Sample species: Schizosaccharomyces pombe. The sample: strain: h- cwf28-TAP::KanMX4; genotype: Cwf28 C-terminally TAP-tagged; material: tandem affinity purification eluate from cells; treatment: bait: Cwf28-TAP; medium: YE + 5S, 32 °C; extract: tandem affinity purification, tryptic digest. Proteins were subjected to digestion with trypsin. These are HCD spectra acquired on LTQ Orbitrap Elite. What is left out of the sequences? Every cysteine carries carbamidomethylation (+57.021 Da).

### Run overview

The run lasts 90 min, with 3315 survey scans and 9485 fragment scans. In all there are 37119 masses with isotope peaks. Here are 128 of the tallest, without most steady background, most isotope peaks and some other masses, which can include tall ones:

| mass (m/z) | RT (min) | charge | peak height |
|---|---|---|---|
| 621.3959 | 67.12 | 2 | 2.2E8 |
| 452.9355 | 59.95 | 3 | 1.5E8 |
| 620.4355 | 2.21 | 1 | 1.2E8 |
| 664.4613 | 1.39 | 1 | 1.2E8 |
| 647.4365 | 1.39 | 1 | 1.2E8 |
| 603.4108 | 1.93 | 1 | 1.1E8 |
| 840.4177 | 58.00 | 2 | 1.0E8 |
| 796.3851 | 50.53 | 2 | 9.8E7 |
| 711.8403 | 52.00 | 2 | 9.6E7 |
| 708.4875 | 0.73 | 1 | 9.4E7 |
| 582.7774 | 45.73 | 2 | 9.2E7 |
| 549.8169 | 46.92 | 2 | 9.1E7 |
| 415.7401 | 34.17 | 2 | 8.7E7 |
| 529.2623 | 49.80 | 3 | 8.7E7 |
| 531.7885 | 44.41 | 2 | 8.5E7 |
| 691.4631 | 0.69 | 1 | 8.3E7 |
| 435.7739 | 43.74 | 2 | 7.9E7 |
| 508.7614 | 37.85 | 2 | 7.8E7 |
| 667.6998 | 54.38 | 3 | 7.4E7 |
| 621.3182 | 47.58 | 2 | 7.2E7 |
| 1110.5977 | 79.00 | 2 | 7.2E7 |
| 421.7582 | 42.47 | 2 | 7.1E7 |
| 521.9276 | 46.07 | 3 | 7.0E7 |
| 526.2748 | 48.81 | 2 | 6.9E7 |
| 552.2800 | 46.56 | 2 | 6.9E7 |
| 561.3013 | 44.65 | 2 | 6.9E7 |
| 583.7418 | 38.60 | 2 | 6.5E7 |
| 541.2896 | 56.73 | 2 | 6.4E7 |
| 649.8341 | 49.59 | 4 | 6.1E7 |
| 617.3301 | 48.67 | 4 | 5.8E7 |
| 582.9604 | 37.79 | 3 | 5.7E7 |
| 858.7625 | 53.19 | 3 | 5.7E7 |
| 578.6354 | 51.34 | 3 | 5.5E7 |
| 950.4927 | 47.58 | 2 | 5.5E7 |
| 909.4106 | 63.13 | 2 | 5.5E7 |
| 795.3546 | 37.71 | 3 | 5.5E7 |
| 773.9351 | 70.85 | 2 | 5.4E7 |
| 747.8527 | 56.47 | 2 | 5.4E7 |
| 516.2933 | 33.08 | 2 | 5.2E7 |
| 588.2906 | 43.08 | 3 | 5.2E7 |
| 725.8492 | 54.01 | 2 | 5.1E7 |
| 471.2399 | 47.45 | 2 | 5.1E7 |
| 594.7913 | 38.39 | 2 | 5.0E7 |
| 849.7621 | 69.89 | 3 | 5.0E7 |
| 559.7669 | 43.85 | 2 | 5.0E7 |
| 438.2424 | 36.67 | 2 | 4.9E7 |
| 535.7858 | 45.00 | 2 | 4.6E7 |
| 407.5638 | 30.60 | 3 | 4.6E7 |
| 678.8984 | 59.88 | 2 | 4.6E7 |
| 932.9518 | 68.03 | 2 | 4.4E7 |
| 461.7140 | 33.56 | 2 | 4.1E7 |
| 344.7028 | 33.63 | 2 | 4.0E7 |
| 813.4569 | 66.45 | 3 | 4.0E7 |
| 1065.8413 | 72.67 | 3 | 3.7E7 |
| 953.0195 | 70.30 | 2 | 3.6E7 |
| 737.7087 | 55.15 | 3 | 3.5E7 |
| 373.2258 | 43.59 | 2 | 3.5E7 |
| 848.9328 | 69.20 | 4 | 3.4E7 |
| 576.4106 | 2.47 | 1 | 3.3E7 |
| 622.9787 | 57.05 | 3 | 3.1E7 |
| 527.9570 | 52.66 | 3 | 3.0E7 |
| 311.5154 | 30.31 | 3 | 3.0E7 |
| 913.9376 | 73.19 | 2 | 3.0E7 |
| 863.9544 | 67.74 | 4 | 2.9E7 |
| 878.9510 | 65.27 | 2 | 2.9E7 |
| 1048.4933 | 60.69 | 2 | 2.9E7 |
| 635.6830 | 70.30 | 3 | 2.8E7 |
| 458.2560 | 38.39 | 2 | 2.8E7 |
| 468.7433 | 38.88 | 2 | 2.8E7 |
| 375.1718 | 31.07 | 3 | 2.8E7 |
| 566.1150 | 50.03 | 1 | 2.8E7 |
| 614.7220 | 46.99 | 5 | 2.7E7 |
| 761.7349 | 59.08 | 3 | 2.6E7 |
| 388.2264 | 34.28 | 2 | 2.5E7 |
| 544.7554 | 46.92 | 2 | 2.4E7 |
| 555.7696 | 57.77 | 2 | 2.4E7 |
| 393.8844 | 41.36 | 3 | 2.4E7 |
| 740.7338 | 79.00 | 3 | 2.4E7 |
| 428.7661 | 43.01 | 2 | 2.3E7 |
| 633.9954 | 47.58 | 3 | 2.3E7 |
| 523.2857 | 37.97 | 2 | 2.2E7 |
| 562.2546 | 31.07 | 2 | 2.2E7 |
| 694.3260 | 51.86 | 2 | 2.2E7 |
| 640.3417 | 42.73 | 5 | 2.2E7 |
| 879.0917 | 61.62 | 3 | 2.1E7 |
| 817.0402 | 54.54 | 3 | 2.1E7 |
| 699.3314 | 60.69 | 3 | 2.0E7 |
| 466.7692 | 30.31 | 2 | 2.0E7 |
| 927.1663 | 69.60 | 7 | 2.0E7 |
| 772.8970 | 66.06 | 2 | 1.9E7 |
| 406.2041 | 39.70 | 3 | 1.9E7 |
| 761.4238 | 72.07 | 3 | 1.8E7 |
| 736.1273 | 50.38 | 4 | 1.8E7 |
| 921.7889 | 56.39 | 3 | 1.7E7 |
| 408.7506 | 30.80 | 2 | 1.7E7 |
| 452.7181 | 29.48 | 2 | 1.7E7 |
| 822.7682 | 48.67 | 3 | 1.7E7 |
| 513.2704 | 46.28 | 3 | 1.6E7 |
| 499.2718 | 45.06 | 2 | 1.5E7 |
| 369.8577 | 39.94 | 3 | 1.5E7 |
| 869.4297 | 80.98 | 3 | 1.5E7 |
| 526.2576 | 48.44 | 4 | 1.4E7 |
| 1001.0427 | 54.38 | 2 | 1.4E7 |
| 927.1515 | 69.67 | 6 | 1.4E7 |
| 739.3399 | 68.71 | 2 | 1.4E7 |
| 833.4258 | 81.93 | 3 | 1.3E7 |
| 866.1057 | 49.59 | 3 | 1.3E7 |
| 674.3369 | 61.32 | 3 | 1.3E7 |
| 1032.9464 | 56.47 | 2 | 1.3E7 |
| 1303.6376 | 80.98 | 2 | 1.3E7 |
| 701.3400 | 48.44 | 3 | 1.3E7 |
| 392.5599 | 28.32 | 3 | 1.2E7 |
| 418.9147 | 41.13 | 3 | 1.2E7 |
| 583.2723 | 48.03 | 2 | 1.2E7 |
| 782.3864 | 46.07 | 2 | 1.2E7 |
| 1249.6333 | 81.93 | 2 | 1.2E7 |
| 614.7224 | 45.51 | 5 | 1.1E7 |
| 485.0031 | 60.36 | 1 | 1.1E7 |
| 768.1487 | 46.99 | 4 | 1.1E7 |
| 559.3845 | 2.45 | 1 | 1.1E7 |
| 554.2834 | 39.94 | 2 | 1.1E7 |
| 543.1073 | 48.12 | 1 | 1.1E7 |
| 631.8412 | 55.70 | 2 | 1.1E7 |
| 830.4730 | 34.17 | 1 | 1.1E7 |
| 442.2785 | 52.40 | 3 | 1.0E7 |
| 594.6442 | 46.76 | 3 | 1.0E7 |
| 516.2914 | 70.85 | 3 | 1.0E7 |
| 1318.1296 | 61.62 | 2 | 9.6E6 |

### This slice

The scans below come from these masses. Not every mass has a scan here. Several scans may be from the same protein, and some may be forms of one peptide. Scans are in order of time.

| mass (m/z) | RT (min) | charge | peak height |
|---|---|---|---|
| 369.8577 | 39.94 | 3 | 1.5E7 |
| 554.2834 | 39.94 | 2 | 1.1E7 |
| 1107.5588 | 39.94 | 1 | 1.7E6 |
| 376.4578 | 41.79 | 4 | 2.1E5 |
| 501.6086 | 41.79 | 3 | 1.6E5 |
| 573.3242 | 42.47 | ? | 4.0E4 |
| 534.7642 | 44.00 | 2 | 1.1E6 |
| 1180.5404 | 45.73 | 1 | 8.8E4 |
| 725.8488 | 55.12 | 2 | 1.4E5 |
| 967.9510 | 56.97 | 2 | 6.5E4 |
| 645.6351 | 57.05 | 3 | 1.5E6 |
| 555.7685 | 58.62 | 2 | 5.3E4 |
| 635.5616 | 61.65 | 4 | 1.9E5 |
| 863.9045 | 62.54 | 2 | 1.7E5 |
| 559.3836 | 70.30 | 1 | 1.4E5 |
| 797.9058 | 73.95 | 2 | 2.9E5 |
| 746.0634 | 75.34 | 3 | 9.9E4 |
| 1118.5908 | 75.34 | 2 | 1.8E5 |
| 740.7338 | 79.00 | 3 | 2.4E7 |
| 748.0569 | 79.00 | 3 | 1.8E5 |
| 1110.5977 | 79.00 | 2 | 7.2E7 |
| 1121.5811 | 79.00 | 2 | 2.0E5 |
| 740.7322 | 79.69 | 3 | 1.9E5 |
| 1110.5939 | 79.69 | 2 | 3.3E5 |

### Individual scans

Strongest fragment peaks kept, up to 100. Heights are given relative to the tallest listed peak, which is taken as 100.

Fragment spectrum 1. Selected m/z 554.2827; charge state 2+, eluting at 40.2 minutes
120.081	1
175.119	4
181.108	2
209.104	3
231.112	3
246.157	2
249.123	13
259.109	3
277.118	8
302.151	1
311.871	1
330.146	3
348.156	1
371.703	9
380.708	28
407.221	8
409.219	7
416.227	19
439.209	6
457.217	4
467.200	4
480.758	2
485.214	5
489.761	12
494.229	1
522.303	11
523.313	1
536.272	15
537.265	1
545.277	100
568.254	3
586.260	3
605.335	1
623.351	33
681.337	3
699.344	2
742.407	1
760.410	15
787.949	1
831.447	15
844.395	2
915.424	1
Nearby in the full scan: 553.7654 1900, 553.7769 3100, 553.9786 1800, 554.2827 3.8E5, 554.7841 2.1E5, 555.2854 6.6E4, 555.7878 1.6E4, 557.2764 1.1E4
Assignments: 175.119 [y1]; 246.157 [y2]; 409.219 [y3]; 522.303 [y4]; 623.351 [y5]; 760.410 [y6]; 380.708 [y6++]; 831.447 [y7]; 416.227 [y7++]; 489.761 [y8++]; 277.118 [b2]; 348.156 [b3]; 485.214 [b4]; 586.260 [b5]; 699.344 [b6]; 605.335 [y5-H2O]; 371.703 [y6-H2O++]; 407.221 [y7-H2O++]; 480.758 [y8-H2O++]; 259.109 [b2-H2O]; 330.146 [b3-H2O]; 467.200 [b4-H2O]; 568.254 [b5-H2O]; 681.337 [b6-H2O]; 844.395 [b7-H2O]; 249.123 [a2]; 457.217 [a4]; 545.277 [p-H2O++]; 181.108 [internal-AH-CO]; 209.104 [internal-AH]; 120.081 [imm. F]
Top candidate: EFAHTLYAR
Match confidence: confident, 99%
Alternative assignments: -
From: Pre-mRNA-splicing factor ATP-dependent RNA helicase-like protein cdc28 (cdc28, Q10752)

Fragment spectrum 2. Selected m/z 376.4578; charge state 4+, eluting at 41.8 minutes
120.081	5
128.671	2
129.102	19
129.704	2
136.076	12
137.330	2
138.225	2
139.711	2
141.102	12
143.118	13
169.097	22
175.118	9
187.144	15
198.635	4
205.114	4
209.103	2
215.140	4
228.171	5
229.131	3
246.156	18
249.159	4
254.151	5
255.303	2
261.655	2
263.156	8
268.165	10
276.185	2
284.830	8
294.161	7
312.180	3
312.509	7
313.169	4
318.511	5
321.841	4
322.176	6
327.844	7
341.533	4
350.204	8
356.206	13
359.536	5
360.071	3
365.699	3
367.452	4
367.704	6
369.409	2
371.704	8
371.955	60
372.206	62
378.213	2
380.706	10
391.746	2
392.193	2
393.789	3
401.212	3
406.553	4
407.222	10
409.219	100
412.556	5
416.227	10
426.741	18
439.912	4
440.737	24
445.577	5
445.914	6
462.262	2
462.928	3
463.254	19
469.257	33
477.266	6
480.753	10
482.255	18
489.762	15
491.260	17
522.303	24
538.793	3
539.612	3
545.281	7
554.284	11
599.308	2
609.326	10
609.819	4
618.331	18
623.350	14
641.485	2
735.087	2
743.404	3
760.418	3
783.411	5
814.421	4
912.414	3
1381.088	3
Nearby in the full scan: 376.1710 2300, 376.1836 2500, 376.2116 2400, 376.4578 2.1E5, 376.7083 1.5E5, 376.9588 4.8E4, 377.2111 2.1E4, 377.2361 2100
Against scan 1, the neutral mass is about 395.25 Da heavier. Shared peaks include that scan's y2, y3, y4, y5, y6, y6++, y7++ and y8++. Moved by the same mass: that scan's b3 to 743.404 (b7 here).
Assignments: 175.118 [y1]; 246.156 [y2]; 409.219 [y3]; 205.114 [y3++]; 522.303 [y4]; 261.655 [y4++]; 623.350 [y5]; 312.180 [y5++]; 760.418 [y6]; 380.706 [y6++]; 416.227 [y7++]; 489.762 [y8++]; 554.284 [y9++]; 618.331 [y10++]; 412.556 [y10+++]; 445.577 [y11+++]; 469.257 [y12+++]; 169.097 [b2]; 268.165 [b3]; 198.635 [b4++]; 263.156 [b5++]; 743.404 [b7]; 372.206 [b7++]; 440.737 [b8++]; 294.161 [b8+++]; 491.260 [b9++]; 327.844 [b9+++]; 229.131 [y2-NH3]; 392.193 [y3-NH3]; 371.704 [y6-H2O++]; 814.421 [y7-NH3]; 407.222 [y7-H2O++]; 480.753 [y8-H2O++]; 545.281 [y9-H2O++]; 609.326 [y10-H2O++]; 609.819 [y10-NH3++]; 254.151 [b5-H2O++]; 482.255 [b9-H2O++]; 538.793 [b10-H2O++]; 141.102 [a2]; 371.955 [p-H2O++++]; 187.144 [internal-TL-CO]; 209.103 [internal-AH]; 215.140 [internal-TL]; 228.171 [internal-VK]; 120.081 [imm. F]; 136.076 [imm. Y]; 445.914 [y11+++ M+1]
Top candidate: PAVKEFAHTLYAR
Match confidence: confident, 99%
Alternative assignments: -
From: Pre-mRNA-splicing factor ATP-dependent RNA helicase-like protein cdc28 (cdc28, Q10752)

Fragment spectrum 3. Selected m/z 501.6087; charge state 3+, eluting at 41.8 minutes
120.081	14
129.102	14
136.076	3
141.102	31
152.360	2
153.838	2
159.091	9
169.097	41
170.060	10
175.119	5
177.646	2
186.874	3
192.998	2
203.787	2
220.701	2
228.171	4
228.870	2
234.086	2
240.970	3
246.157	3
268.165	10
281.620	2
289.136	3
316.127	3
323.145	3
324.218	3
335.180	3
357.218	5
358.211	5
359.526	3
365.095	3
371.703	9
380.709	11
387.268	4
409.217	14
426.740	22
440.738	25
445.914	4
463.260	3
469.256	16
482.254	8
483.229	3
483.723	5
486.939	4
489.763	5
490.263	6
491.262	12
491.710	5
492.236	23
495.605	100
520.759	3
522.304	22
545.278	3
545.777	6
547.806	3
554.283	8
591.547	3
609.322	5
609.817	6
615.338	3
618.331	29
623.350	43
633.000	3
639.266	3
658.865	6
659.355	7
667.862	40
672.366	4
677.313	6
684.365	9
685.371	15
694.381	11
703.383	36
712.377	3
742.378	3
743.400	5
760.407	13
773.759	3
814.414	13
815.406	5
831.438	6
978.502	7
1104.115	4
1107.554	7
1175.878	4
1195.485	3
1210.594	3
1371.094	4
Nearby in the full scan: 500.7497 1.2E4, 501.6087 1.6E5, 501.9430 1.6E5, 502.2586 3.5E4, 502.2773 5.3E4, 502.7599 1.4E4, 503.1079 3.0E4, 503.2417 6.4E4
Same neutral mass as scan 2, in a different charge state and at about the same time. Shared peaks include that scan's y4, y5, y6, y6++, y8++, y9++, y10++ and y12+++.
Assignments: 175.119 [y1]; 246.157 [y2]; 409.217 [y3]; 522.304 [y4]; 623.350 [y5]; 760.407 [y6]; 380.709 [y6++]; 831.438 [y7]; 978.502 [y8]; 489.763 [y8++]; 1107.554 [y9]; 554.283 [y9++]; 618.331 [y10++]; 667.862 [y11++]; 703.383 [y12++]; 469.256 [y12+++]; 169.097 [b2]; 268.165 [b3]; 672.366 [b6]; 743.400 [b7]; 440.738 [b8++]; 491.262 [b9++]; 547.806 [b10++]; 371.703 [y6-H2O++]; 814.414 [y7-NH3]; 545.278 [y9-H2O++]; 545.777 [y9-NH3++]; 609.322 [y10-H2O++]; 609.817 [y10-NH3++]; 658.865 [y11-H2O++]; 659.355 [y11-NH3++]; 694.381 [y12-H2O++]; 482.254 [b9-H2O++]; 141.102 [a2]; 495.605 [p-H2O+++]; 228.171 [internal-VK]; 120.081 [imm. F]; 136.076 [imm. Y]
Top candidate: PAVKEFAHTLYAR
Match confidence: confident, 99%
Alternative assignments: -
From: Pre-mRNA-splicing factor ATP-dependent RNA helicase-like protein cdc28 (cdc28, Q10752)

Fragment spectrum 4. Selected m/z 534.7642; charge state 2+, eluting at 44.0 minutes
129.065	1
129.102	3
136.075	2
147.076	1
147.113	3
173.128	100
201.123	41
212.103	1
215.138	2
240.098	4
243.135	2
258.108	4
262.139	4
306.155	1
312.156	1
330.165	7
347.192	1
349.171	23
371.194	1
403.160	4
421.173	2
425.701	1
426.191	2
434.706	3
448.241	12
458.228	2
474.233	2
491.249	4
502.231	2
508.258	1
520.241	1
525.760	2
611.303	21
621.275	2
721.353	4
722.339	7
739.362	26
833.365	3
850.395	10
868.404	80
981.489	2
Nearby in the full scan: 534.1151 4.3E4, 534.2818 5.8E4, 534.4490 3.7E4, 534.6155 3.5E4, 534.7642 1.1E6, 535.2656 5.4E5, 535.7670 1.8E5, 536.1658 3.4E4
Assignments: 147.113 [y1]; 262.139 [y2]; 349.171 [y3]; 448.241 [y4]; 611.303 [y5]; 306.155 [y5++]; 739.362 [y6]; 868.404 [y7]; 434.706 [y7++]; 981.489 [y8]; 491.249 [y8++]; 201.123 [b2]; 330.165 [b3]; 458.228 [b4]; 129.102 [y1-H2O]; 721.353 [y6-H2O]; 722.339 [y6-NH3]; 850.395 [y7-H2O]; 425.701 [y7-H2O++]; 426.191 [y7-NH3++]; 312.156 [b3-H2O]; 173.128 [a2]; 525.760 [p-H2O++]; 215.138 [internal-LE-CO]; 240.098 [internal-EQ-H2O]; 243.135 [internal-LE]; 258.108 [internal-EQ]; 371.194 [internal-LEQ]; 403.160 [internal-EQY-H2O]; 421.173 [internal-EQY]; 520.241 [internal-EQYV]; 136.075 [imm. Y]
Top candidate: SLEQYVSDK
Match confidence: confident, 99%
Alternative assignments: -
From: Pre-mRNA-splicing factor ATP-dependent RNA helicase-like protein cdc28 (cdc28, Q10752)

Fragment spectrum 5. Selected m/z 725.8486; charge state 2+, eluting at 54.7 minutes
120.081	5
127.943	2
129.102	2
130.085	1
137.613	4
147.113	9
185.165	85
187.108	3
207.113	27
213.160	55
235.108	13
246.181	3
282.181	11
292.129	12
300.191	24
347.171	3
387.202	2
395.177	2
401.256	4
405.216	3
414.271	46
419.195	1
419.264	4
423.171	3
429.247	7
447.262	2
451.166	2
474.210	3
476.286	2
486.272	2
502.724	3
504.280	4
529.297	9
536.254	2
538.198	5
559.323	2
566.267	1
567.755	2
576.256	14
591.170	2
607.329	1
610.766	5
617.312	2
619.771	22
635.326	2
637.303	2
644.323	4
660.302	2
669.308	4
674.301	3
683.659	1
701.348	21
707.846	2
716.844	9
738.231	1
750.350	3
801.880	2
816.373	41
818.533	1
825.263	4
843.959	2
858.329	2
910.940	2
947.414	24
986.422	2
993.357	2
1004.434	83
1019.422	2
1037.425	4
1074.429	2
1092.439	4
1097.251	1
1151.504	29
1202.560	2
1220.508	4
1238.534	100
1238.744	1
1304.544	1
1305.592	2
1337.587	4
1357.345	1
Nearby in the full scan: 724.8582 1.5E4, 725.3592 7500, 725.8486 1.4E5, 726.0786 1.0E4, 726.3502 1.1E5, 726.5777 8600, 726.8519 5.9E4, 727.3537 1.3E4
Assignments: 147.113 [y1]; 246.181 [y2]; 414.271 [y4]; 529.297 [y5]; 644.323 [y6]; 701.348 [y7]; 816.373 [y8]; 947.414 [y9]; 474.210 [y9++]; 1004.434 [y10]; 502.724 [y10++]; 1151.504 [y11]; 576.256 [y11++]; 1238.534 [y12]; 619.771 [y12++]; 669.308 [y13++]; 213.160 [b2]; 300.191 [b3]; 447.262 [b4]; 504.280 [b5]; 635.326 [b6]; 750.350 [b7]; 1037.425 [b10]; 129.102 [y1-H2O]; 130.085 [y1-NH3]; 986.422 [y10-H2O]; 610.766 [y12-H2O++]; 660.302 [y13-H2O++]; 282.181 [b3-H2O]; 429.247 [b4-H2O]; 486.272 [b5-H2O]; 617.312 [b6-H2O]; 1019.422 [b10-H2O]; 185.165 [a2]; 419.264 [a4]; 476.286 [a5]; 607.329 [a6]; 716.844 [p-H2O++]; 187.108 [internal-VS]; 207.113 [internal-SF-CO]; 235.108 [internal-SF]; 292.129 [internal-SFG]; 423.171 [internal-SFGM]; 451.166 [internal-FGMD]; 120.081 [imm. F]
Top candidate: LVSFGMDGDDPAVK
Match confidence: confident, 99%
Alternative assignments: -
From: Pre-mRNA-splicing factor ATP-dependent RNA helicase-like protein cdc28 (cdc28, Q10752)

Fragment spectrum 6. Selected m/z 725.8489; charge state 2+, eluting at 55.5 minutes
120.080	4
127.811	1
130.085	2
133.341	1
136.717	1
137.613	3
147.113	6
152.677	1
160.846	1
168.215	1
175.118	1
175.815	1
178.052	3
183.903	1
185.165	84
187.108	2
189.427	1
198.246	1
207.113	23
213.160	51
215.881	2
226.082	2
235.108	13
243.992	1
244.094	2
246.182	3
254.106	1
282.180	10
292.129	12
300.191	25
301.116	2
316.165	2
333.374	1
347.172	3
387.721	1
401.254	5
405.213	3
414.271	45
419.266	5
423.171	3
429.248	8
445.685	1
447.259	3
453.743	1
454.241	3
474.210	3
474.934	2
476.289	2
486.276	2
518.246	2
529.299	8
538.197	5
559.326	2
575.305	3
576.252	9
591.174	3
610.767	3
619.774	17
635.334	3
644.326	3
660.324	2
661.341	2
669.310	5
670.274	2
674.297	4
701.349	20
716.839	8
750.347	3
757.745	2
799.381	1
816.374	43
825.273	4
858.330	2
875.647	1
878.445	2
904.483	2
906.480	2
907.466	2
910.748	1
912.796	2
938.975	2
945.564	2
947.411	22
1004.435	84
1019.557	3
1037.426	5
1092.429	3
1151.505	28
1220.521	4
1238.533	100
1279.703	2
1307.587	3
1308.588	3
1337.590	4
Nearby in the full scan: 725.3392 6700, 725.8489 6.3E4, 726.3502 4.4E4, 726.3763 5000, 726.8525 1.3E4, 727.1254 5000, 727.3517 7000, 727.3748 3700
Same precursor as scan 5. Shared peaks include scan 5's y9, y9++, y10, y11, y11++, y12, y12++ and y13++.
Assignments: 147.113 [y1]; 246.182 [y2]; 414.271 [y4]; 529.299 [y5]; 644.326 [y6]; 701.349 [y7]; 816.374 [y8]; 947.411 [y9]; 474.210 [y9++]; 1004.435 [y10]; 1151.505 [y11]; 576.252 [y11++]; 1238.533 [y12]; 619.774 [y12++]; 1337.590 [y13]; 669.310 [y13++]; 213.160 [b2]; 300.191 [b3]; 447.259 [b4]; 750.347 [b7]; 1037.426 [b10]; 130.085 [y1-NH3]; 1220.521 [y12-H2O]; 610.767 [y12-H2O++]; 282.180 [b3-H2O]; 429.248 [b4-H2O]; 486.276 [b5-H2O]; 185.165 [a2]; 419.266 [a4]; 716.839 [p-H2O++]; 187.108 [internal-VS]; 207.113 [internal-SF-CO]; 235.108 [internal-SF]; 292.129 [internal-SFG]; 423.171 [internal-SFGM]; 120.080 [imm. F]
Top candidate: LVSFGMDGDDPAVK
Match confidence: confident, 99%
Alternative assignments: -
From: Pre-mRNA-splicing factor ATP-dependent RNA helicase-like protein cdc28 (cdc28, Q10752)

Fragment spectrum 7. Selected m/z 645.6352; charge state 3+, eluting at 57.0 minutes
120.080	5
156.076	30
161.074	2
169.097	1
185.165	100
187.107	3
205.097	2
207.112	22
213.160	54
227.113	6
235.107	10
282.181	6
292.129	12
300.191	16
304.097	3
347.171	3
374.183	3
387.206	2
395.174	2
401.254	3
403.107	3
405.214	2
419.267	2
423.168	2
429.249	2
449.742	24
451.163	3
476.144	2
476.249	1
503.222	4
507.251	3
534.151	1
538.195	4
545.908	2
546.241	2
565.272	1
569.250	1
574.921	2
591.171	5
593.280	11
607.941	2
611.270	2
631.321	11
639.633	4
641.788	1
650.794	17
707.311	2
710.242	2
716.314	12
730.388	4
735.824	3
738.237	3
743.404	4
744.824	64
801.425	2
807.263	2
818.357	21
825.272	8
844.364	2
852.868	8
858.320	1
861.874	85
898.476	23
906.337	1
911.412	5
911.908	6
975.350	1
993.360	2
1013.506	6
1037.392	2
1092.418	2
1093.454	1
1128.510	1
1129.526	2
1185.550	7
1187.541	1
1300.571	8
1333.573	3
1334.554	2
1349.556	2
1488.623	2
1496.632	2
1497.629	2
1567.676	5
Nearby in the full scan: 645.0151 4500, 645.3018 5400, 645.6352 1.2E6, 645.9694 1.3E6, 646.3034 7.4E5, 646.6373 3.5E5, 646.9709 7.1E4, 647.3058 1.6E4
Relative to scan 6, the neutral mass is about 484.20 Da heavier. Recurring here: that scan's b2 and b3. Moved by the same mass: scan 6's y1 to 631.321 (y5 here), y2 to 730.388 (y6 here), y4 to 898.476 (y8 here), y5 to 1013.506 (y9 here), y7 to 1185.550 (y11 here).
Assignments: 156.076 [y1]; 227.113 [y2]; 374.183 [y3]; 503.222 [y4]; 631.321 [y5]; 730.388 [y6]; 801.425 [y7]; 898.476 [y8]; 449.742 [y8++]; 1013.506 [y9]; 507.251 [y9++]; 1185.550 [y11]; 593.280 [y11++]; 1300.571 [y12]; 650.794 [y12++]; 716.314 [y13++]; 744.824 [y14++]; 818.357 [y15++]; 545.908 [y15+++]; 861.874 [y16++]; 574.921 [y16+++]; 911.412 [y17++]; 607.941 [y17+++]; 213.160 [b2]; 300.191 [b3]; 641.788 [y12-H2O++]; 707.311 [y13-H2O++]; 735.824 [y14-H2O++]; 852.868 [y16-H2O++]; 282.181 [b3-H2O]; 429.249 [b4-H2O]; 185.165 [a2]; 639.633 [p-H2O+++]; 169.097 [internal-PA]; 187.107 [internal-VS]; 205.097 [internal-FG]; 207.112 [internal-SF-CO]; 235.107 [internal-SF]; 292.129 [internal-SFG]; 304.097 [internal-GMD]; 403.107 [internal-DGDD]; 405.214 [internal-KEF]; 423.168 [internal-SFGM]; 451.163 [internal-FGMD]; 476.249 [internal-KEFA]; 120.080 [imm. F]; 546.241 [y15+++ M+1]; 911.908 [y17++ M+1]
Top candidate: LVSFGMDGDDPAVKEFAH
Match confidence: confident, 99%
Alternative assignments: -
From: Pre-mRNA-splicing factor ATP-dependent RNA helicase-like protein cdc28 (cdc28, Q10752)

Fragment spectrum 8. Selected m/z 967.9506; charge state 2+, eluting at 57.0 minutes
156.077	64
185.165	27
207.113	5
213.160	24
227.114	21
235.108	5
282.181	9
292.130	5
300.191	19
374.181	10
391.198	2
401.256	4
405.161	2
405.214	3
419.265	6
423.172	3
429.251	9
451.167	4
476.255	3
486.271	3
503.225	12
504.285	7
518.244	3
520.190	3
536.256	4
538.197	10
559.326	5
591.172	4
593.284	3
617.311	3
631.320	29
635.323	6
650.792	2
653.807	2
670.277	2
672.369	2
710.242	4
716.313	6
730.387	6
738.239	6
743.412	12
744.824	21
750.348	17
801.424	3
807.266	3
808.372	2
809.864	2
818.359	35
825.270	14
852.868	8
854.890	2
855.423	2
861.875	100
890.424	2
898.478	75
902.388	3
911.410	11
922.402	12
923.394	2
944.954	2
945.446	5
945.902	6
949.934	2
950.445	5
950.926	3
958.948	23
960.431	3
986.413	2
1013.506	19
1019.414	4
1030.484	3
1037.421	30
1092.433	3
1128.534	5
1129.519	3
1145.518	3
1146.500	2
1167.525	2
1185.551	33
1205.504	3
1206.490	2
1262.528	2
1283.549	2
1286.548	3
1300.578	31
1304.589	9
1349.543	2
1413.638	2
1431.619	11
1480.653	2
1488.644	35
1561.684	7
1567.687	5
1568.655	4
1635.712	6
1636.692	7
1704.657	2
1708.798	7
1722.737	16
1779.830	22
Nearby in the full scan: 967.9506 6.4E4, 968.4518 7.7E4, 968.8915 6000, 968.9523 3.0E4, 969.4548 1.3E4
The same neutral mass as scan 7, at another charge and at about the same time. The peaks in common include scan 7's y11++, y12, y12++, y13++, y14++, y15++, y16++ and y17++.
Assignments: 156.077 [y1]; 227.114 [y2]; 374.181 [y3]; 503.225 [y4]; 631.320 [y5]; 730.387 [y6]; 801.424 [y7]; 898.478 [y8]; 1013.506 [y9]; 1128.534 [y10]; 1185.551 [y11]; 593.284 [y11++]; 1300.578 [y12]; 650.792 [y12++]; 1431.619 [y13]; 716.313 [y13++]; 1488.644 [y14]; 744.824 [y14++]; 1635.712 [y15]; 818.359 [y15++]; 1722.737 [y16]; 861.875 [y16++]; 911.410 [y17++]; 213.160 [b2]; 300.191 [b3]; 504.285 [b5]; 635.323 [b6]; 750.348 [b7]; 922.402 [b9]; 1037.421 [b10]; 1205.504 [b12]; 1304.589 [b13]; 1708.798 [b16]; 854.890 [b16++]; 1779.830 [b17]; 890.424 [b17++]; 1283.549 [y12-NH3]; 852.868 [y16-H2O++]; 282.181 [b3-H2O]; 429.251 [b4-H2O]; 486.271 [b5-H2O]; 617.311 [b6-H2O]; 1019.414 [b10-H2O]; 185.165 [a2]; 958.948 [p-H2O++]; 207.113 [internal-SF-CO]; 235.108 [internal-SF]; 292.130 [internal-SFG]; 391.198 [internal-VSFG]; 405.214 [internal-KEF]; 423.172 [internal-SFGM]; 451.167 [internal-FGMD]; 672.369 [internal-PAVKEF]
Top candidate: LVSFGMDGDDPAVKEFAH
Match confidence: confident, 99%
Alternative assignments: -
From: Pre-mRNA-splicing factor ATP-dependent RNA helicase-like protein cdc28 (cdc28, Q10752)

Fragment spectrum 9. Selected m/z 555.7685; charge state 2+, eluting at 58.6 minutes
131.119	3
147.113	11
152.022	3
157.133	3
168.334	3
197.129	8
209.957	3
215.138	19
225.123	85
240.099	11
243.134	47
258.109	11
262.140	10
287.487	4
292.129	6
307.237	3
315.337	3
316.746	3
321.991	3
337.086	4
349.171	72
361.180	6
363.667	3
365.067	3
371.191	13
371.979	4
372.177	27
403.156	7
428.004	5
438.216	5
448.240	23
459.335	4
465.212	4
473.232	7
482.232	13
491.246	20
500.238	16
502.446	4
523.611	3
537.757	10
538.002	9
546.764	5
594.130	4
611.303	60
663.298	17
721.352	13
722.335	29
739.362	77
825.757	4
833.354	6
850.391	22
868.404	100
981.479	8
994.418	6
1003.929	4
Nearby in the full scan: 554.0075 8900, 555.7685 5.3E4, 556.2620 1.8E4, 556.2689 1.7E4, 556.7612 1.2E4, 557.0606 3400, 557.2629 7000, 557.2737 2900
Relative to scan 4, the neutral mass is about 42.01 Da heavier. The peaks in common include that scan's y1, y2, y3, y4, y5, y6, y7 and y8++. Shifted by that mass: scan 4's b2 to 243.134, b3 to 372.177, b4 to 500.238.
Assignments: 147.113 [y1]; 262.140 [y2]; 349.171 [y3]; 448.240 [y4]; 611.303 [y5]; 739.362 [y6]; 868.404 [y7]; 491.246 [y8++]; 243.134 [b2]; 372.177 [b3]; 500.238 [b4]; 663.298 [b5]; 721.352 [y6-H2O]; 722.335 [y6-NH3]; 361.180 [y6-H2O++]; 850.391 [y7-H2O]; 225.123 [b2-H2O]; 215.138 [a2]; 546.764 [p-H2O++]; 240.099 [internal-EQ-H2O]; 258.109 [internal-EQ]; 292.129 [internal-QY]; 371.191 [internal-LEQ]
Top candidate: (+42.01)-SLEQYVSDK
Match confidence: confident, 99%
Alternative assignments: -
From: Pre-mRNA-splicing factor ATP-dependent RNA helicase-like protein cdc28 (cdc28, Q10752)

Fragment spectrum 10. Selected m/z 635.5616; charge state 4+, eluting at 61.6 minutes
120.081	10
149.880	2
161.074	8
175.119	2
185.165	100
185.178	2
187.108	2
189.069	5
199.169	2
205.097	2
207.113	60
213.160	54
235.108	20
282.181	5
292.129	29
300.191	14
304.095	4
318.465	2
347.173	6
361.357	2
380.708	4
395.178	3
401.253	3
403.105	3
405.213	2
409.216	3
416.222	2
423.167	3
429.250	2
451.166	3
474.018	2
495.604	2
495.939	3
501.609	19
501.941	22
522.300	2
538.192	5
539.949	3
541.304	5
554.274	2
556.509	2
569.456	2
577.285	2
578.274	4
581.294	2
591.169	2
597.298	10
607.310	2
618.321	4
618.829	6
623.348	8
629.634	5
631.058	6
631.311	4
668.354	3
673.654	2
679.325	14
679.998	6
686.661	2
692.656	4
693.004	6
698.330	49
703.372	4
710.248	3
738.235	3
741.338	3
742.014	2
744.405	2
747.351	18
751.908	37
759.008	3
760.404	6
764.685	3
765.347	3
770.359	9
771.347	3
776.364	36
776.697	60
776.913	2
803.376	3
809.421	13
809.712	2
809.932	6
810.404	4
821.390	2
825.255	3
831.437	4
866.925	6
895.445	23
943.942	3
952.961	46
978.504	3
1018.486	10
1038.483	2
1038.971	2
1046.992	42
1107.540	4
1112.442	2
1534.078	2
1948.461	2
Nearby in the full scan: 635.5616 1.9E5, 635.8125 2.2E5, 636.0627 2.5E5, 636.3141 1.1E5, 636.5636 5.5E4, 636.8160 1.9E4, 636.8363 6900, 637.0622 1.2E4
Compared with scan 8, this peptide measures about 604.33 Da heavier. The peaks in common include scan 8's b2 and b3. Shifted by that mass, divided by the ion's charge: that scan's y1 to 760.404 (y6 here), y2 to 831.437 (y7 here), y3 to 978.504 (y8 here), y4 to 1107.540 (y9 here), y11++ to 895.445 (y16++ here).
Assignments: 175.119 [y1]; 409.216 [y3]; 522.300 [y4]; 623.348 [y5]; 760.404 [y6]; 380.708 [y6++]; 831.437 [y7]; 416.222 [y7++]; 978.504 [y8]; 1107.540 [y9]; 554.274 [y9++]; 618.321 [y10++]; 703.372 [y12++]; 751.908 [y13++]; 501.609 [y13+++]; 809.421 [y14++]; 539.949 [y14+++]; 866.925 [y15++]; 895.445 [y16++]; 597.298 [y16+++]; 952.961 [y17++]; 1018.486 [y18++]; 679.325 [y18+++]; 1046.992 [y19++]; 698.330 [y19+++]; 747.351 [y20+++]; 776.364 [y21+++]; 213.160 [b2]; 300.191 [b3]; 943.942 [y17-H2O++]; 1038.483 [y19-NH3++]; 282.181 [b3-H2O]; 429.250 [b4-H2O]; 185.165 [a2]; 631.058 [p-H2O++++]; 631.311 [p-NH3++++]; 161.074 [internal-GM-CO]; 187.108 [internal-VS]; 189.069 [internal-GM]; 205.097 [internal-FG]; 207.113 [internal-SF-CO]; 235.108 [internal-SF]; 292.129 [internal-SFG]; 304.095 [internal-GMD]; 403.105 [internal-DGDD]; 405.213 [internal-KEF]; 423.167 [internal-SFGM]; 451.166 [internal-FGMD]; 120.081 [imm. F]; 501.941 [y13+++ M+1]; 776.697 [y21+++ M+1]
Top candidate: LVSFGMDGDDPAVKEFAHTLYAR
Match confidence: confident, 99%
Alternative assignments: -
From: Pre-mRNA-splicing factor ATP-dependent RNA helicase-like protein cdc28 (cdc28, Q10752)

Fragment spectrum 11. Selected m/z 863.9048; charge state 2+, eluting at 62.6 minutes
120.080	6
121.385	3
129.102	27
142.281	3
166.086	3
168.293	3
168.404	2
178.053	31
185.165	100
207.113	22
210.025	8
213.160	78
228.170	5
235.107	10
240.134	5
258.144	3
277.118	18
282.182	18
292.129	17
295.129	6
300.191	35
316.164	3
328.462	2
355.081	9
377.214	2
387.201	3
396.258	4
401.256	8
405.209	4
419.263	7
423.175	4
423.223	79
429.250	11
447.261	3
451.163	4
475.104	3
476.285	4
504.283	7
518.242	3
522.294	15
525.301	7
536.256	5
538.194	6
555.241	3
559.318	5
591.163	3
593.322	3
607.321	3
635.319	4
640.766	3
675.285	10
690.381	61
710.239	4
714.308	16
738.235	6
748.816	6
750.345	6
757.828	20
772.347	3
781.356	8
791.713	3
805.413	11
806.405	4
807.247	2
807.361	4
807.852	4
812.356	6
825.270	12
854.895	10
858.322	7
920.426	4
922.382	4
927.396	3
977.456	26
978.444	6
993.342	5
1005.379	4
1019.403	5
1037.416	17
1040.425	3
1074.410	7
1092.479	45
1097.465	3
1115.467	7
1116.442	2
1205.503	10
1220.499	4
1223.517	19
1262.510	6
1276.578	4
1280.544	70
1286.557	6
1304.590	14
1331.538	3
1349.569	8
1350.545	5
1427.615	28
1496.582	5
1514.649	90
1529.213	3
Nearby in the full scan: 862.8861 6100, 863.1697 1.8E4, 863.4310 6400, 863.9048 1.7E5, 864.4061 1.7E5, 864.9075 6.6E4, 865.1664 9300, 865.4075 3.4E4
Against scan 7, the neutral mass is about 208.09 Da lighter. The peaks in common include scan 7's b2 and b3. Moved by the same mass: scan 7's y4 to 295.129 (y2 here), y5 to 423.223 (y3 here), y6 to 522.294 (y4 here), y7 to 593.322 (y5 here), y8 to 690.381 (y6 here).
Assignments: 166.086 [y1]; 295.129 [y2]; 423.223 [y3]; 522.294 [y4]; 593.322 [y5]; 690.381 [y6]; 805.413 [y7]; 920.426 [y8]; 977.456 [y9]; 1092.479 [y10]; 1223.517 [y11]; 1280.544 [y12]; 640.766 [y12++]; 1427.615 [y13]; 714.308 [y13++]; 1514.649 [y14]; 757.828 [y14++]; 213.160 [b2]; 300.191 [b3]; 447.261 [b4]; 504.283 [b5]; 635.319 [b6]; 750.345 [b7]; 807.361 [b8]; 922.382 [b9]; 1037.416 [b10]; 1205.503 [b12]; 1304.590 [b13]; 781.356 [b15++]; 277.118 [y2-H2O]; 405.209 [y3-H2O]; 748.816 [y14-H2O++]; 282.182 [b3-H2O]; 429.250 [b4-H2O]; 1019.403 [b10-H2O]; 1286.557 [b13-H2O]; 772.347 [b15-H2O++]; 185.165 [a2]; 419.263 [a4]; 476.285 [a5]; 1276.578 [a13]; 854.895 [p-H2O++]; 207.113 [internal-SF-CO]; 228.170 [internal-VK]; 235.107 [internal-SF]; 240.134 [internal-KE-H2O]; 258.144 [internal-KE]; 292.129 [internal-SFG]; 396.258 [internal-PAVK]; 451.163 [internal-FGMD]; 525.301 [internal-PAVKE]; 120.080 [imm. F]
Top candidate: LVSFGMDGDDPAVKEF
Match confidence: confident, 99%
Alternative assignments: -
From: Pre-mRNA-splicing factor ATP-dependent RNA helicase-like protein cdc28 (cdc28, Q10752)

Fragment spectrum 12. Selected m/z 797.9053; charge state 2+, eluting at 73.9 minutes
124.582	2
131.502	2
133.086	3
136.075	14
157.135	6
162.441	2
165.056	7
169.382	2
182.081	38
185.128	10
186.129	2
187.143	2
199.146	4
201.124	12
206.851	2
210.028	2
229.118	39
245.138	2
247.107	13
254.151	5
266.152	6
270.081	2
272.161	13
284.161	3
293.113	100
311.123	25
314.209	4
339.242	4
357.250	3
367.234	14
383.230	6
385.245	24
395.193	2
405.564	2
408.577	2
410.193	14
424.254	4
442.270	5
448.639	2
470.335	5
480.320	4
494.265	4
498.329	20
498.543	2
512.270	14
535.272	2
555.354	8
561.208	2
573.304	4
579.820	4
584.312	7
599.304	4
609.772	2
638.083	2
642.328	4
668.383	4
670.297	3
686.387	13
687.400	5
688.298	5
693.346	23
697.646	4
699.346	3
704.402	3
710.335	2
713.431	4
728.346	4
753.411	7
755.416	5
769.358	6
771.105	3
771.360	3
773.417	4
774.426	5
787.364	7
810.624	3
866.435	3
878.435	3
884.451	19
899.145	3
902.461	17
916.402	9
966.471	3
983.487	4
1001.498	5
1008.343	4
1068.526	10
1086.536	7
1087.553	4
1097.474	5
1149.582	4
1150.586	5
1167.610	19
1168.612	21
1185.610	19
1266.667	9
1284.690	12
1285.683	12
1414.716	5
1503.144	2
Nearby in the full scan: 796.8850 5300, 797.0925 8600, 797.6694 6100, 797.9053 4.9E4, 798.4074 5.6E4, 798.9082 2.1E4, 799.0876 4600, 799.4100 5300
Assignments: 182.081 [y1]; 311.123 [y2]; 410.193 [y3]; 693.346 [y6]; 1097.474 [y10]; 185.128 [b2]; 272.161 [b3]; 385.245 [b4]; 498.329 [b5]; 555.354 [b6]; 686.387 [b7]; 773.417 [b8]; 902.461 [b9]; 1086.536 [b11]; 1185.610 [b12]; 1284.690 [b13]; 293.113 [y2-H2O]; 254.151 [b3-H2O]; 367.234 [b4-H2O]; 480.320 [b5-H2O]; 668.383 [b7-H2O]; 755.416 [b8-H2O]; 884.451 [b9-H2O]; 1068.526 [b11-H2O]; 1167.610 [b12-H2O]; 1266.667 [b13-H2O]; 157.135 [a2]; 357.250 [a4]; 470.335 [a5]; 199.146 [internal-VV]; 201.124 [internal-IS]; 229.118 [internal-VE]; 266.152 [internal-PSV-H2O]; 284.161 [internal-PSV]; 314.209 [internal-ISL]; 383.230 [internal-PSVV]; 512.270 [internal-PSVVE]; 136.075 [imm. Y]; 1168.612 [b12-H2O M+1]; 1285.683 [b13 M+1]
Top candidate: AISLLGMSEPSVVEY
Match confidence: confident, 99%
Alternative assignments: -
From: Pre-mRNA-splicing factor ATP-dependent RNA helicase-like protein cdc28 (cdc28, Q10752)

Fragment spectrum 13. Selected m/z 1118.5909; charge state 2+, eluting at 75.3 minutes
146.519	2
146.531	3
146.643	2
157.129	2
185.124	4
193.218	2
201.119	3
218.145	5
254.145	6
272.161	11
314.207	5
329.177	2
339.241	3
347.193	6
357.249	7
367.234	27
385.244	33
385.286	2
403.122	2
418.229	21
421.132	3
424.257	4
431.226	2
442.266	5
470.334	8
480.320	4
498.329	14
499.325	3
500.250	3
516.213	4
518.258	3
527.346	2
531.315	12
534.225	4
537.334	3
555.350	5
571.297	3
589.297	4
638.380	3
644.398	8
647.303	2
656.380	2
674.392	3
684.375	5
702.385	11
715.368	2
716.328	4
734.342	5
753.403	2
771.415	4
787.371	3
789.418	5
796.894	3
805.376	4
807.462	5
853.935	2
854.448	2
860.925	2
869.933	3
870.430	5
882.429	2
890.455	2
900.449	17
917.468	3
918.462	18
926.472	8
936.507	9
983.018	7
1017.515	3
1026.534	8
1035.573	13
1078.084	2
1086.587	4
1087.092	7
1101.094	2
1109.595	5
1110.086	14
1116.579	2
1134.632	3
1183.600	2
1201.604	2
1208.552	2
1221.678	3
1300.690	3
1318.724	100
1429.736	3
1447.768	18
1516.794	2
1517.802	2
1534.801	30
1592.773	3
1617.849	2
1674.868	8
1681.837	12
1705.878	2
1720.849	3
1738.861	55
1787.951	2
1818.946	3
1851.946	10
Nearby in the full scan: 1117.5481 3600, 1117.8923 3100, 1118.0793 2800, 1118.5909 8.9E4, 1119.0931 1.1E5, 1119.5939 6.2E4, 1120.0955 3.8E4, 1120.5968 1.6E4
Relative to scan 12, this peptide measures about 641.37 Da heavier. Shared peaks include scan 12's b3, b4, b5 and b6. Shifted by that mass: scan 12's y10 to 1738.861 (y16 here).
Assignments: 347.193 [y3]; 418.229 [y4]; 531.315 [y5]; 644.398 [y6]; 807.462 [y7]; 936.507 [y8]; 1035.573 [y9]; 1134.632 [y10]; 1221.678 [y11]; 1318.724 [y12]; 1447.768 [y13]; 1534.801 [y14]; 1681.837 [y15]; 1738.861 [y16]; 869.933 [y16++]; 1851.946 [y17]; 926.472 [y17++]; 983.018 [y18++]; 1026.534 [y19++]; 272.161 [b3]; 385.244 [b4]; 498.329 [b5]; 555.350 [b6]; 702.385 [b7]; 789.418 [b8]; 918.462 [b9]; 1201.604 [b12]; 1300.690 [b13]; 1429.736 [b14]; 1705.878 [b16]; 1818.946 [b17]; 1516.794 [y14-H2O]; 1617.849 [y15-CH4SO]; 1674.868 [y16-CH4SO]; 1720.849 [y16-H2O]; 860.925 [y16-H2O++]; 1787.951 [y17-CH4SO]; 917.468 [y17-H2O++]; 367.234 [b4-H2O]; 480.320 [b5-H2O]; 684.375 [b7-H2O]; 771.415 [b8-H2O]; 900.449 [b9-H2O]; 1183.600 [b12-H2O]; 357.249 [a4]; 470.334 [a5]; 674.392 [a7]; 1109.595 [p-H2O++]; 1110.086 [p-NH3++]; 314.207 [internal-ISL]; 870.430 [y16++ M+1]; 1517.802 [y14-H2O M+1]
Top candidate: AISLLGM(+15.99)SEPSVVEYLIAEAK
Match confidence: confident, 99%
Alternative assignments: -
From: Pre-mRNA-splicing factor ATP-dependent RNA helicase-like protein cdc28 (cdc28, Q10752)

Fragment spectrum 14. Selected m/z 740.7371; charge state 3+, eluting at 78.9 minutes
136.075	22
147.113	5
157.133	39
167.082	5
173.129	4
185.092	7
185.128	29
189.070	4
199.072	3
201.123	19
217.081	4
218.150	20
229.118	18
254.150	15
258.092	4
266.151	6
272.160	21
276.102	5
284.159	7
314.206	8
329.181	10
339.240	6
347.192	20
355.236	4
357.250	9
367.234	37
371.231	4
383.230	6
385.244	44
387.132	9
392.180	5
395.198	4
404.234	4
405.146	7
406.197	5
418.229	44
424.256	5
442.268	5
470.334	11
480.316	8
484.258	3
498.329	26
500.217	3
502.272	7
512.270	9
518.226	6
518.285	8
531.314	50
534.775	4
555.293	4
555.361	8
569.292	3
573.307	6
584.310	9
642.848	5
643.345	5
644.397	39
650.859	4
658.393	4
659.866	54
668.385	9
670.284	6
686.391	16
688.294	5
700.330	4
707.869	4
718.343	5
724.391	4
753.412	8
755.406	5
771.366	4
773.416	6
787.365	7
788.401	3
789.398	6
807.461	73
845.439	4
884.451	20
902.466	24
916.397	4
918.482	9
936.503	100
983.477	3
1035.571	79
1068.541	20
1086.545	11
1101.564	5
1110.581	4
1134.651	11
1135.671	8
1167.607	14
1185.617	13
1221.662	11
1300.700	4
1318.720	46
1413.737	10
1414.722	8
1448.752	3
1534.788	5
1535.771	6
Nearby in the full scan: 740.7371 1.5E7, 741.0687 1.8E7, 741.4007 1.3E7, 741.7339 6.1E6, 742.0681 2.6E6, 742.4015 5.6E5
Against scan 13, this peptide measures about 15.98 Da lighter. The peaks in common include that scan's y5, y6, y7, y8, y9, y11, y12 and y14. Shifted by that mass, divided by the ion's charge: that scan's b7 to 686.391, b9 to 902.466, b12 to 1185.617, b14 to 1413.737, y17++ to 918.482.
Assignments: 147.113 [y1]; 218.150 [y2]; 347.192 [y3]; 418.229 [y4]; 531.314 [y5]; 644.397 [y6]; 807.461 [y7]; 404.234 [y7++]; 936.503 [y8]; 1035.571 [y9]; 518.285 [y9++]; 1221.662 [y11]; 1318.720 [y12]; 659.866 [y12++]; 724.391 [y13++]; 1534.788 [y14]; 918.482 [y17++]; 185.128 [b2]; 272.160 [b3]; 385.244 [b4]; 498.329 [b5]; 686.391 [b7]; 773.416 [b8]; 902.466 [b9]; 1086.545 [b11]; 1185.617 [b12]; 1413.737 [b14]; 201.123 [y2-NH3]; 329.181 [y3-H2O]; 650.859 [y12-H2O++]; 254.150 [b3-H2O]; 367.234 [b4-H2O]; 480.316 [b5-H2O]; 668.385 [b7-H2O]; 755.406 [b8-H2O]; 884.451 [b9-H2O]; 1068.541 [b11-H2O]; 1167.607 [b12-H2O]; 157.133 [a2]; 357.250 [a4]; 470.334 [a5]; 658.393 [a7]; 167.082 [internal-PS-H2O]; 185.092 [internal-PS]; 189.070 [internal-GM]; 199.072 [internal-SE-H2O]; 217.081 [internal-SE]; 229.118 [internal-VE]; 258.092 [internal-GMS-H2O]; 266.151 [internal-PSV-H2O]; 276.102 [internal-GMS]; 284.159 [internal-PSV]; 314.206 [internal-ISL]; 371.231 [internal-SLLG]; 383.230 [internal-PSVV]; 392.180 [internal-VEY]; 405.146 [internal-GMSE]; 406.197 [internal-EYL]; 512.270 [internal-PSVVE]; 136.075 [imm. Y]
Top candidate: AISLLGMSEPSVVEYLIAEAK
Match confidence: fairly confident, 90%
Alternative assignments: -
From: Pre-mRNA-splicing factor ATP-dependent RNA helicase-like protein cdc28 (cdc28, Q10752)

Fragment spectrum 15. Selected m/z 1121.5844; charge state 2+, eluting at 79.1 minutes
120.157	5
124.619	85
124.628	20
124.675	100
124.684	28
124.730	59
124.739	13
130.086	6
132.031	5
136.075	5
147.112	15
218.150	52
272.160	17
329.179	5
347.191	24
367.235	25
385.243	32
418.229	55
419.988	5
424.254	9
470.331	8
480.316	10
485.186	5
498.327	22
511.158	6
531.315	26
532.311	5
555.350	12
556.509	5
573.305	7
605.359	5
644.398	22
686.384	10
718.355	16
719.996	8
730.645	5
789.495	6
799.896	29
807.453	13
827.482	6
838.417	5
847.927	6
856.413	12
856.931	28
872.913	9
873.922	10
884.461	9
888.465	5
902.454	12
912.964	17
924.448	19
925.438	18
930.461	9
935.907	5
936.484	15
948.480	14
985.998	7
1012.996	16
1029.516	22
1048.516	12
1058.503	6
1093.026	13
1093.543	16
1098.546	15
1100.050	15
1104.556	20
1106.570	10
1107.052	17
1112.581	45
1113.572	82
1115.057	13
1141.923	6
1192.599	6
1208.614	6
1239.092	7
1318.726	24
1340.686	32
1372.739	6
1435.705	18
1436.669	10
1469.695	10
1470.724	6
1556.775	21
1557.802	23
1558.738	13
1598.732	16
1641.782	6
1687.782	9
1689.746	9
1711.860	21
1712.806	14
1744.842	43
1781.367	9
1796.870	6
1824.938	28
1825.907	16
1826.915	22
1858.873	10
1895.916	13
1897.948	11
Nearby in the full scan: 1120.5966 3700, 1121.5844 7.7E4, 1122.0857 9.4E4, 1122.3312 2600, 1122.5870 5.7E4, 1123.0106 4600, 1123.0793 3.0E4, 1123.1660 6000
Relative to scan 14, the neutral mass is about 21.96 Da heavier. Recurring here: scan 14's y1, y2, y3, y4, y5, y6, y7 and y12. Moved by the same mass: that scan's b9 to 924.448, b14 to 1435.705, y14 to 1556.775.
Assignments: 147.112 [y1]; 218.150 [y2]; 347.191 [y3]; 418.229 [y4]; 531.315 [y5]; 644.398 [y6]; 807.453 [y7]; 1318.726 [y12]; 1556.775 [y14]; 1744.842 [y16]; 872.913 [y16++]; 985.998 [y18++]; 1029.516 [y19++]; 272.160 [b3]; 385.243 [b4]; 498.327 [b5]; 555.350 [b6]; 686.384 [b7]; 924.448 [b9]; 1435.705 [b14]; 1711.860 [b16]; 1824.938 [b17]; 130.086 [y1-NH3]; 329.179 [y3-H2O]; 367.235 [b4-H2O]; 480.316 [b5-H2O]; 470.331 [a5]; 1112.581 [p-H2O++]; 136.075 [imm. Y]
Top candidate: AISLLGMSEPSVVEYLIAEAK + a sodium ion in place of a proton (+21.982 Da) (site open)
Match confidence: fairly confident, 90%
Alternative assignments: -
From: Pre-mRNA-splicing factor ATP-dependent RNA helicase-like protein cdc28 (cdc28, Q10752)

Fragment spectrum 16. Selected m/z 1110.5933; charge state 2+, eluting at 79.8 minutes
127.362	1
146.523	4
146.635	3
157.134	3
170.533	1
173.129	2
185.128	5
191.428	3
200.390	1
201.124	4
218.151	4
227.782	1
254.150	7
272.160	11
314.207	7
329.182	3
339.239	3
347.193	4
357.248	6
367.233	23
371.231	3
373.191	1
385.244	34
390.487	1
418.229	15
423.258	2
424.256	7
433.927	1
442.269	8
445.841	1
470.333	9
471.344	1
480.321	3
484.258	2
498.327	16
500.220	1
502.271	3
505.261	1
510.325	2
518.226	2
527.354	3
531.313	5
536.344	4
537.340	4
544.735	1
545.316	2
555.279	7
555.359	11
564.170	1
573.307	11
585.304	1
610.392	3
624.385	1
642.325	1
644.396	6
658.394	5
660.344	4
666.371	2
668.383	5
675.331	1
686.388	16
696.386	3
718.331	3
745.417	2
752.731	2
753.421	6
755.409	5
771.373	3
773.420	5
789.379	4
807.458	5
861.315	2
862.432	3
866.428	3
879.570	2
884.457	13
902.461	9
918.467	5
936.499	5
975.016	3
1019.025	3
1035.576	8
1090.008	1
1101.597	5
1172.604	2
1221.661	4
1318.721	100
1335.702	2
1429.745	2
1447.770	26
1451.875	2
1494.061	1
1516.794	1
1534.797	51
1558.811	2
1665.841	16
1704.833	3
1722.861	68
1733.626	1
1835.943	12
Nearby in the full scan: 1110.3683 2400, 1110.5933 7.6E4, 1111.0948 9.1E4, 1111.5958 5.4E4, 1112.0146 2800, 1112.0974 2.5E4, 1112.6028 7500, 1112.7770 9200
The same neutral mass as scan 14, in a different charge state. The peaks in common include that scan's y6, y7, y8, y9, y11, y12, y14 and y17++.
Assignments: 218.151 [y2]; 347.193 [y3]; 418.229 [y4]; 531.313 [y5]; 644.396 [y6]; 807.458 [y7]; 936.499 [y8]; 1035.576 [y9]; 1221.661 [y11]; 1318.721 [y12]; 1447.770 [y13]; 1534.797 [y14]; 1665.841 [y15]; 1722.861 [y16]; 1835.943 [y17]; 918.467 [y17++]; 975.016 [y18++]; 185.128 [b2]; 272.160 [b3]; 385.244 [b4]; 498.327 [b5]; 686.388 [b7]; 773.420 [b8]; 902.461 [b9]; 201.124 [y2-NH3]; 329.182 [y3-H2O]; 1429.745 [y13-H2O]; 1516.794 [y14-H2O]; 1704.833 [y16-H2O]; 254.150 [b3-H2O]; 367.233 [b4-H2O]; 480.321 [b5-H2O]; 537.340 [b6-H2O]; 668.383 [b7-H2O]; 755.409 [b8-H2O]; 884.457 [b9-H2O]; 157.134 [a2]; 357.248 [a4]; 470.333 [a5]; 658.394 [a7]; 1101.597 [p-H2O++]; 314.207 [internal-ISL]; 371.231 [internal-SLLG]; 675.331 [internal-PSVVEY]
Top candidate: AISLLGMSEPSVVEYLIAEAK
Match confidence: confident, 99%
Alternative assignments: -
From: Pre-mRNA-splicing factor ATP-dependent RNA helicase-like protein cdc28 (cdc28, Q10752)

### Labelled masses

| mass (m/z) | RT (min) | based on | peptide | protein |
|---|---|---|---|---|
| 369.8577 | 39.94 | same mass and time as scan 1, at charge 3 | EFAHTLYAR | cdc28 |
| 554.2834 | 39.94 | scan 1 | EFAHTLYAR | cdc28 |
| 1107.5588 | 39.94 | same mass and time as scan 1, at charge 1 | EFAHTLYAR | cdc28 |
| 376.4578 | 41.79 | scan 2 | PAVKEFAHTLYAR | cdc28 |
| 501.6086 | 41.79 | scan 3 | PAVKEFAHTLYAR | cdc28 |
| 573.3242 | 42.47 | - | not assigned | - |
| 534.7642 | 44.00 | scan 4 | SLEQYVSDK | cdc28 |
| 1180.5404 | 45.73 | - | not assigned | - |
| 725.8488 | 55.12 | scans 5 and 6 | LVSFGMDGDDPAVK | cdc28 |
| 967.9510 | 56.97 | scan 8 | LVSFGMDGDDPAVKEFAH | cdc28 |
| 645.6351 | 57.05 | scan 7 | LVSFGMDGDDPAVKEFAH | cdc28 |
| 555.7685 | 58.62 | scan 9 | (+42.01)-SLEQYVSDK | cdc28 |
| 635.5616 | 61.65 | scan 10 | LVSFGMDGDDPAVKEFAHTLYAR | cdc28 |
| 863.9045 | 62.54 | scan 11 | LVSFGMDGDDPAVKEF | cdc28 |
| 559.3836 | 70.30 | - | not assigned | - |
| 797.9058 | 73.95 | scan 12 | AISLLGMSEPSVVEY | cdc28 |
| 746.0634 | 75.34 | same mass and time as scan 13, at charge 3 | AISLLGM(+15.99)SEPSVVEYLIAEAK | cdc28 |
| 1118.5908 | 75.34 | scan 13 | AISLLGM(+15.99)SEPSVVEYLIAEAK | cdc28 |
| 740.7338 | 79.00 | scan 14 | AISLLGMSEPSVVEYLIAEAK | cdc28 |
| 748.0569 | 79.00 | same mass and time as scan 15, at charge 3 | AISLLGMSEPSVVEYLIAEAK and a sodium ion in place of a proton (+21.982 Da), position not fixed by the fragments | cdc28 |
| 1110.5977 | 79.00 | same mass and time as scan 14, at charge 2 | AISLLGMSEPSVVEYLIAEAK | cdc28 |
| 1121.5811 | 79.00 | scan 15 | AISLLGMSEPSVVEYLIAEAK with a sodium ion in place of a proton (+21.982 Da); the site is not settled | cdc28 |
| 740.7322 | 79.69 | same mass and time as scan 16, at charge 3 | AISLLGMSEPSVVEYLIAEAK | cdc28 |
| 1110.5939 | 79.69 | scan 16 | AISLLGMSEPSVVEYLIAEAK | cdc28 |

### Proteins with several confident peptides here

- Scans 1, 2, 3, 4, 5, 6, 7, 8, 9, 10, 11, 12, 13, 14, 15 and 16: 9 peptides of Pre-mRNA-splicing factor ATP-dependent RNA helicase-like protein cdc28 (cdc28, Q10752). These scans cover residues 2-31 and 43-65 of its 1055 residues.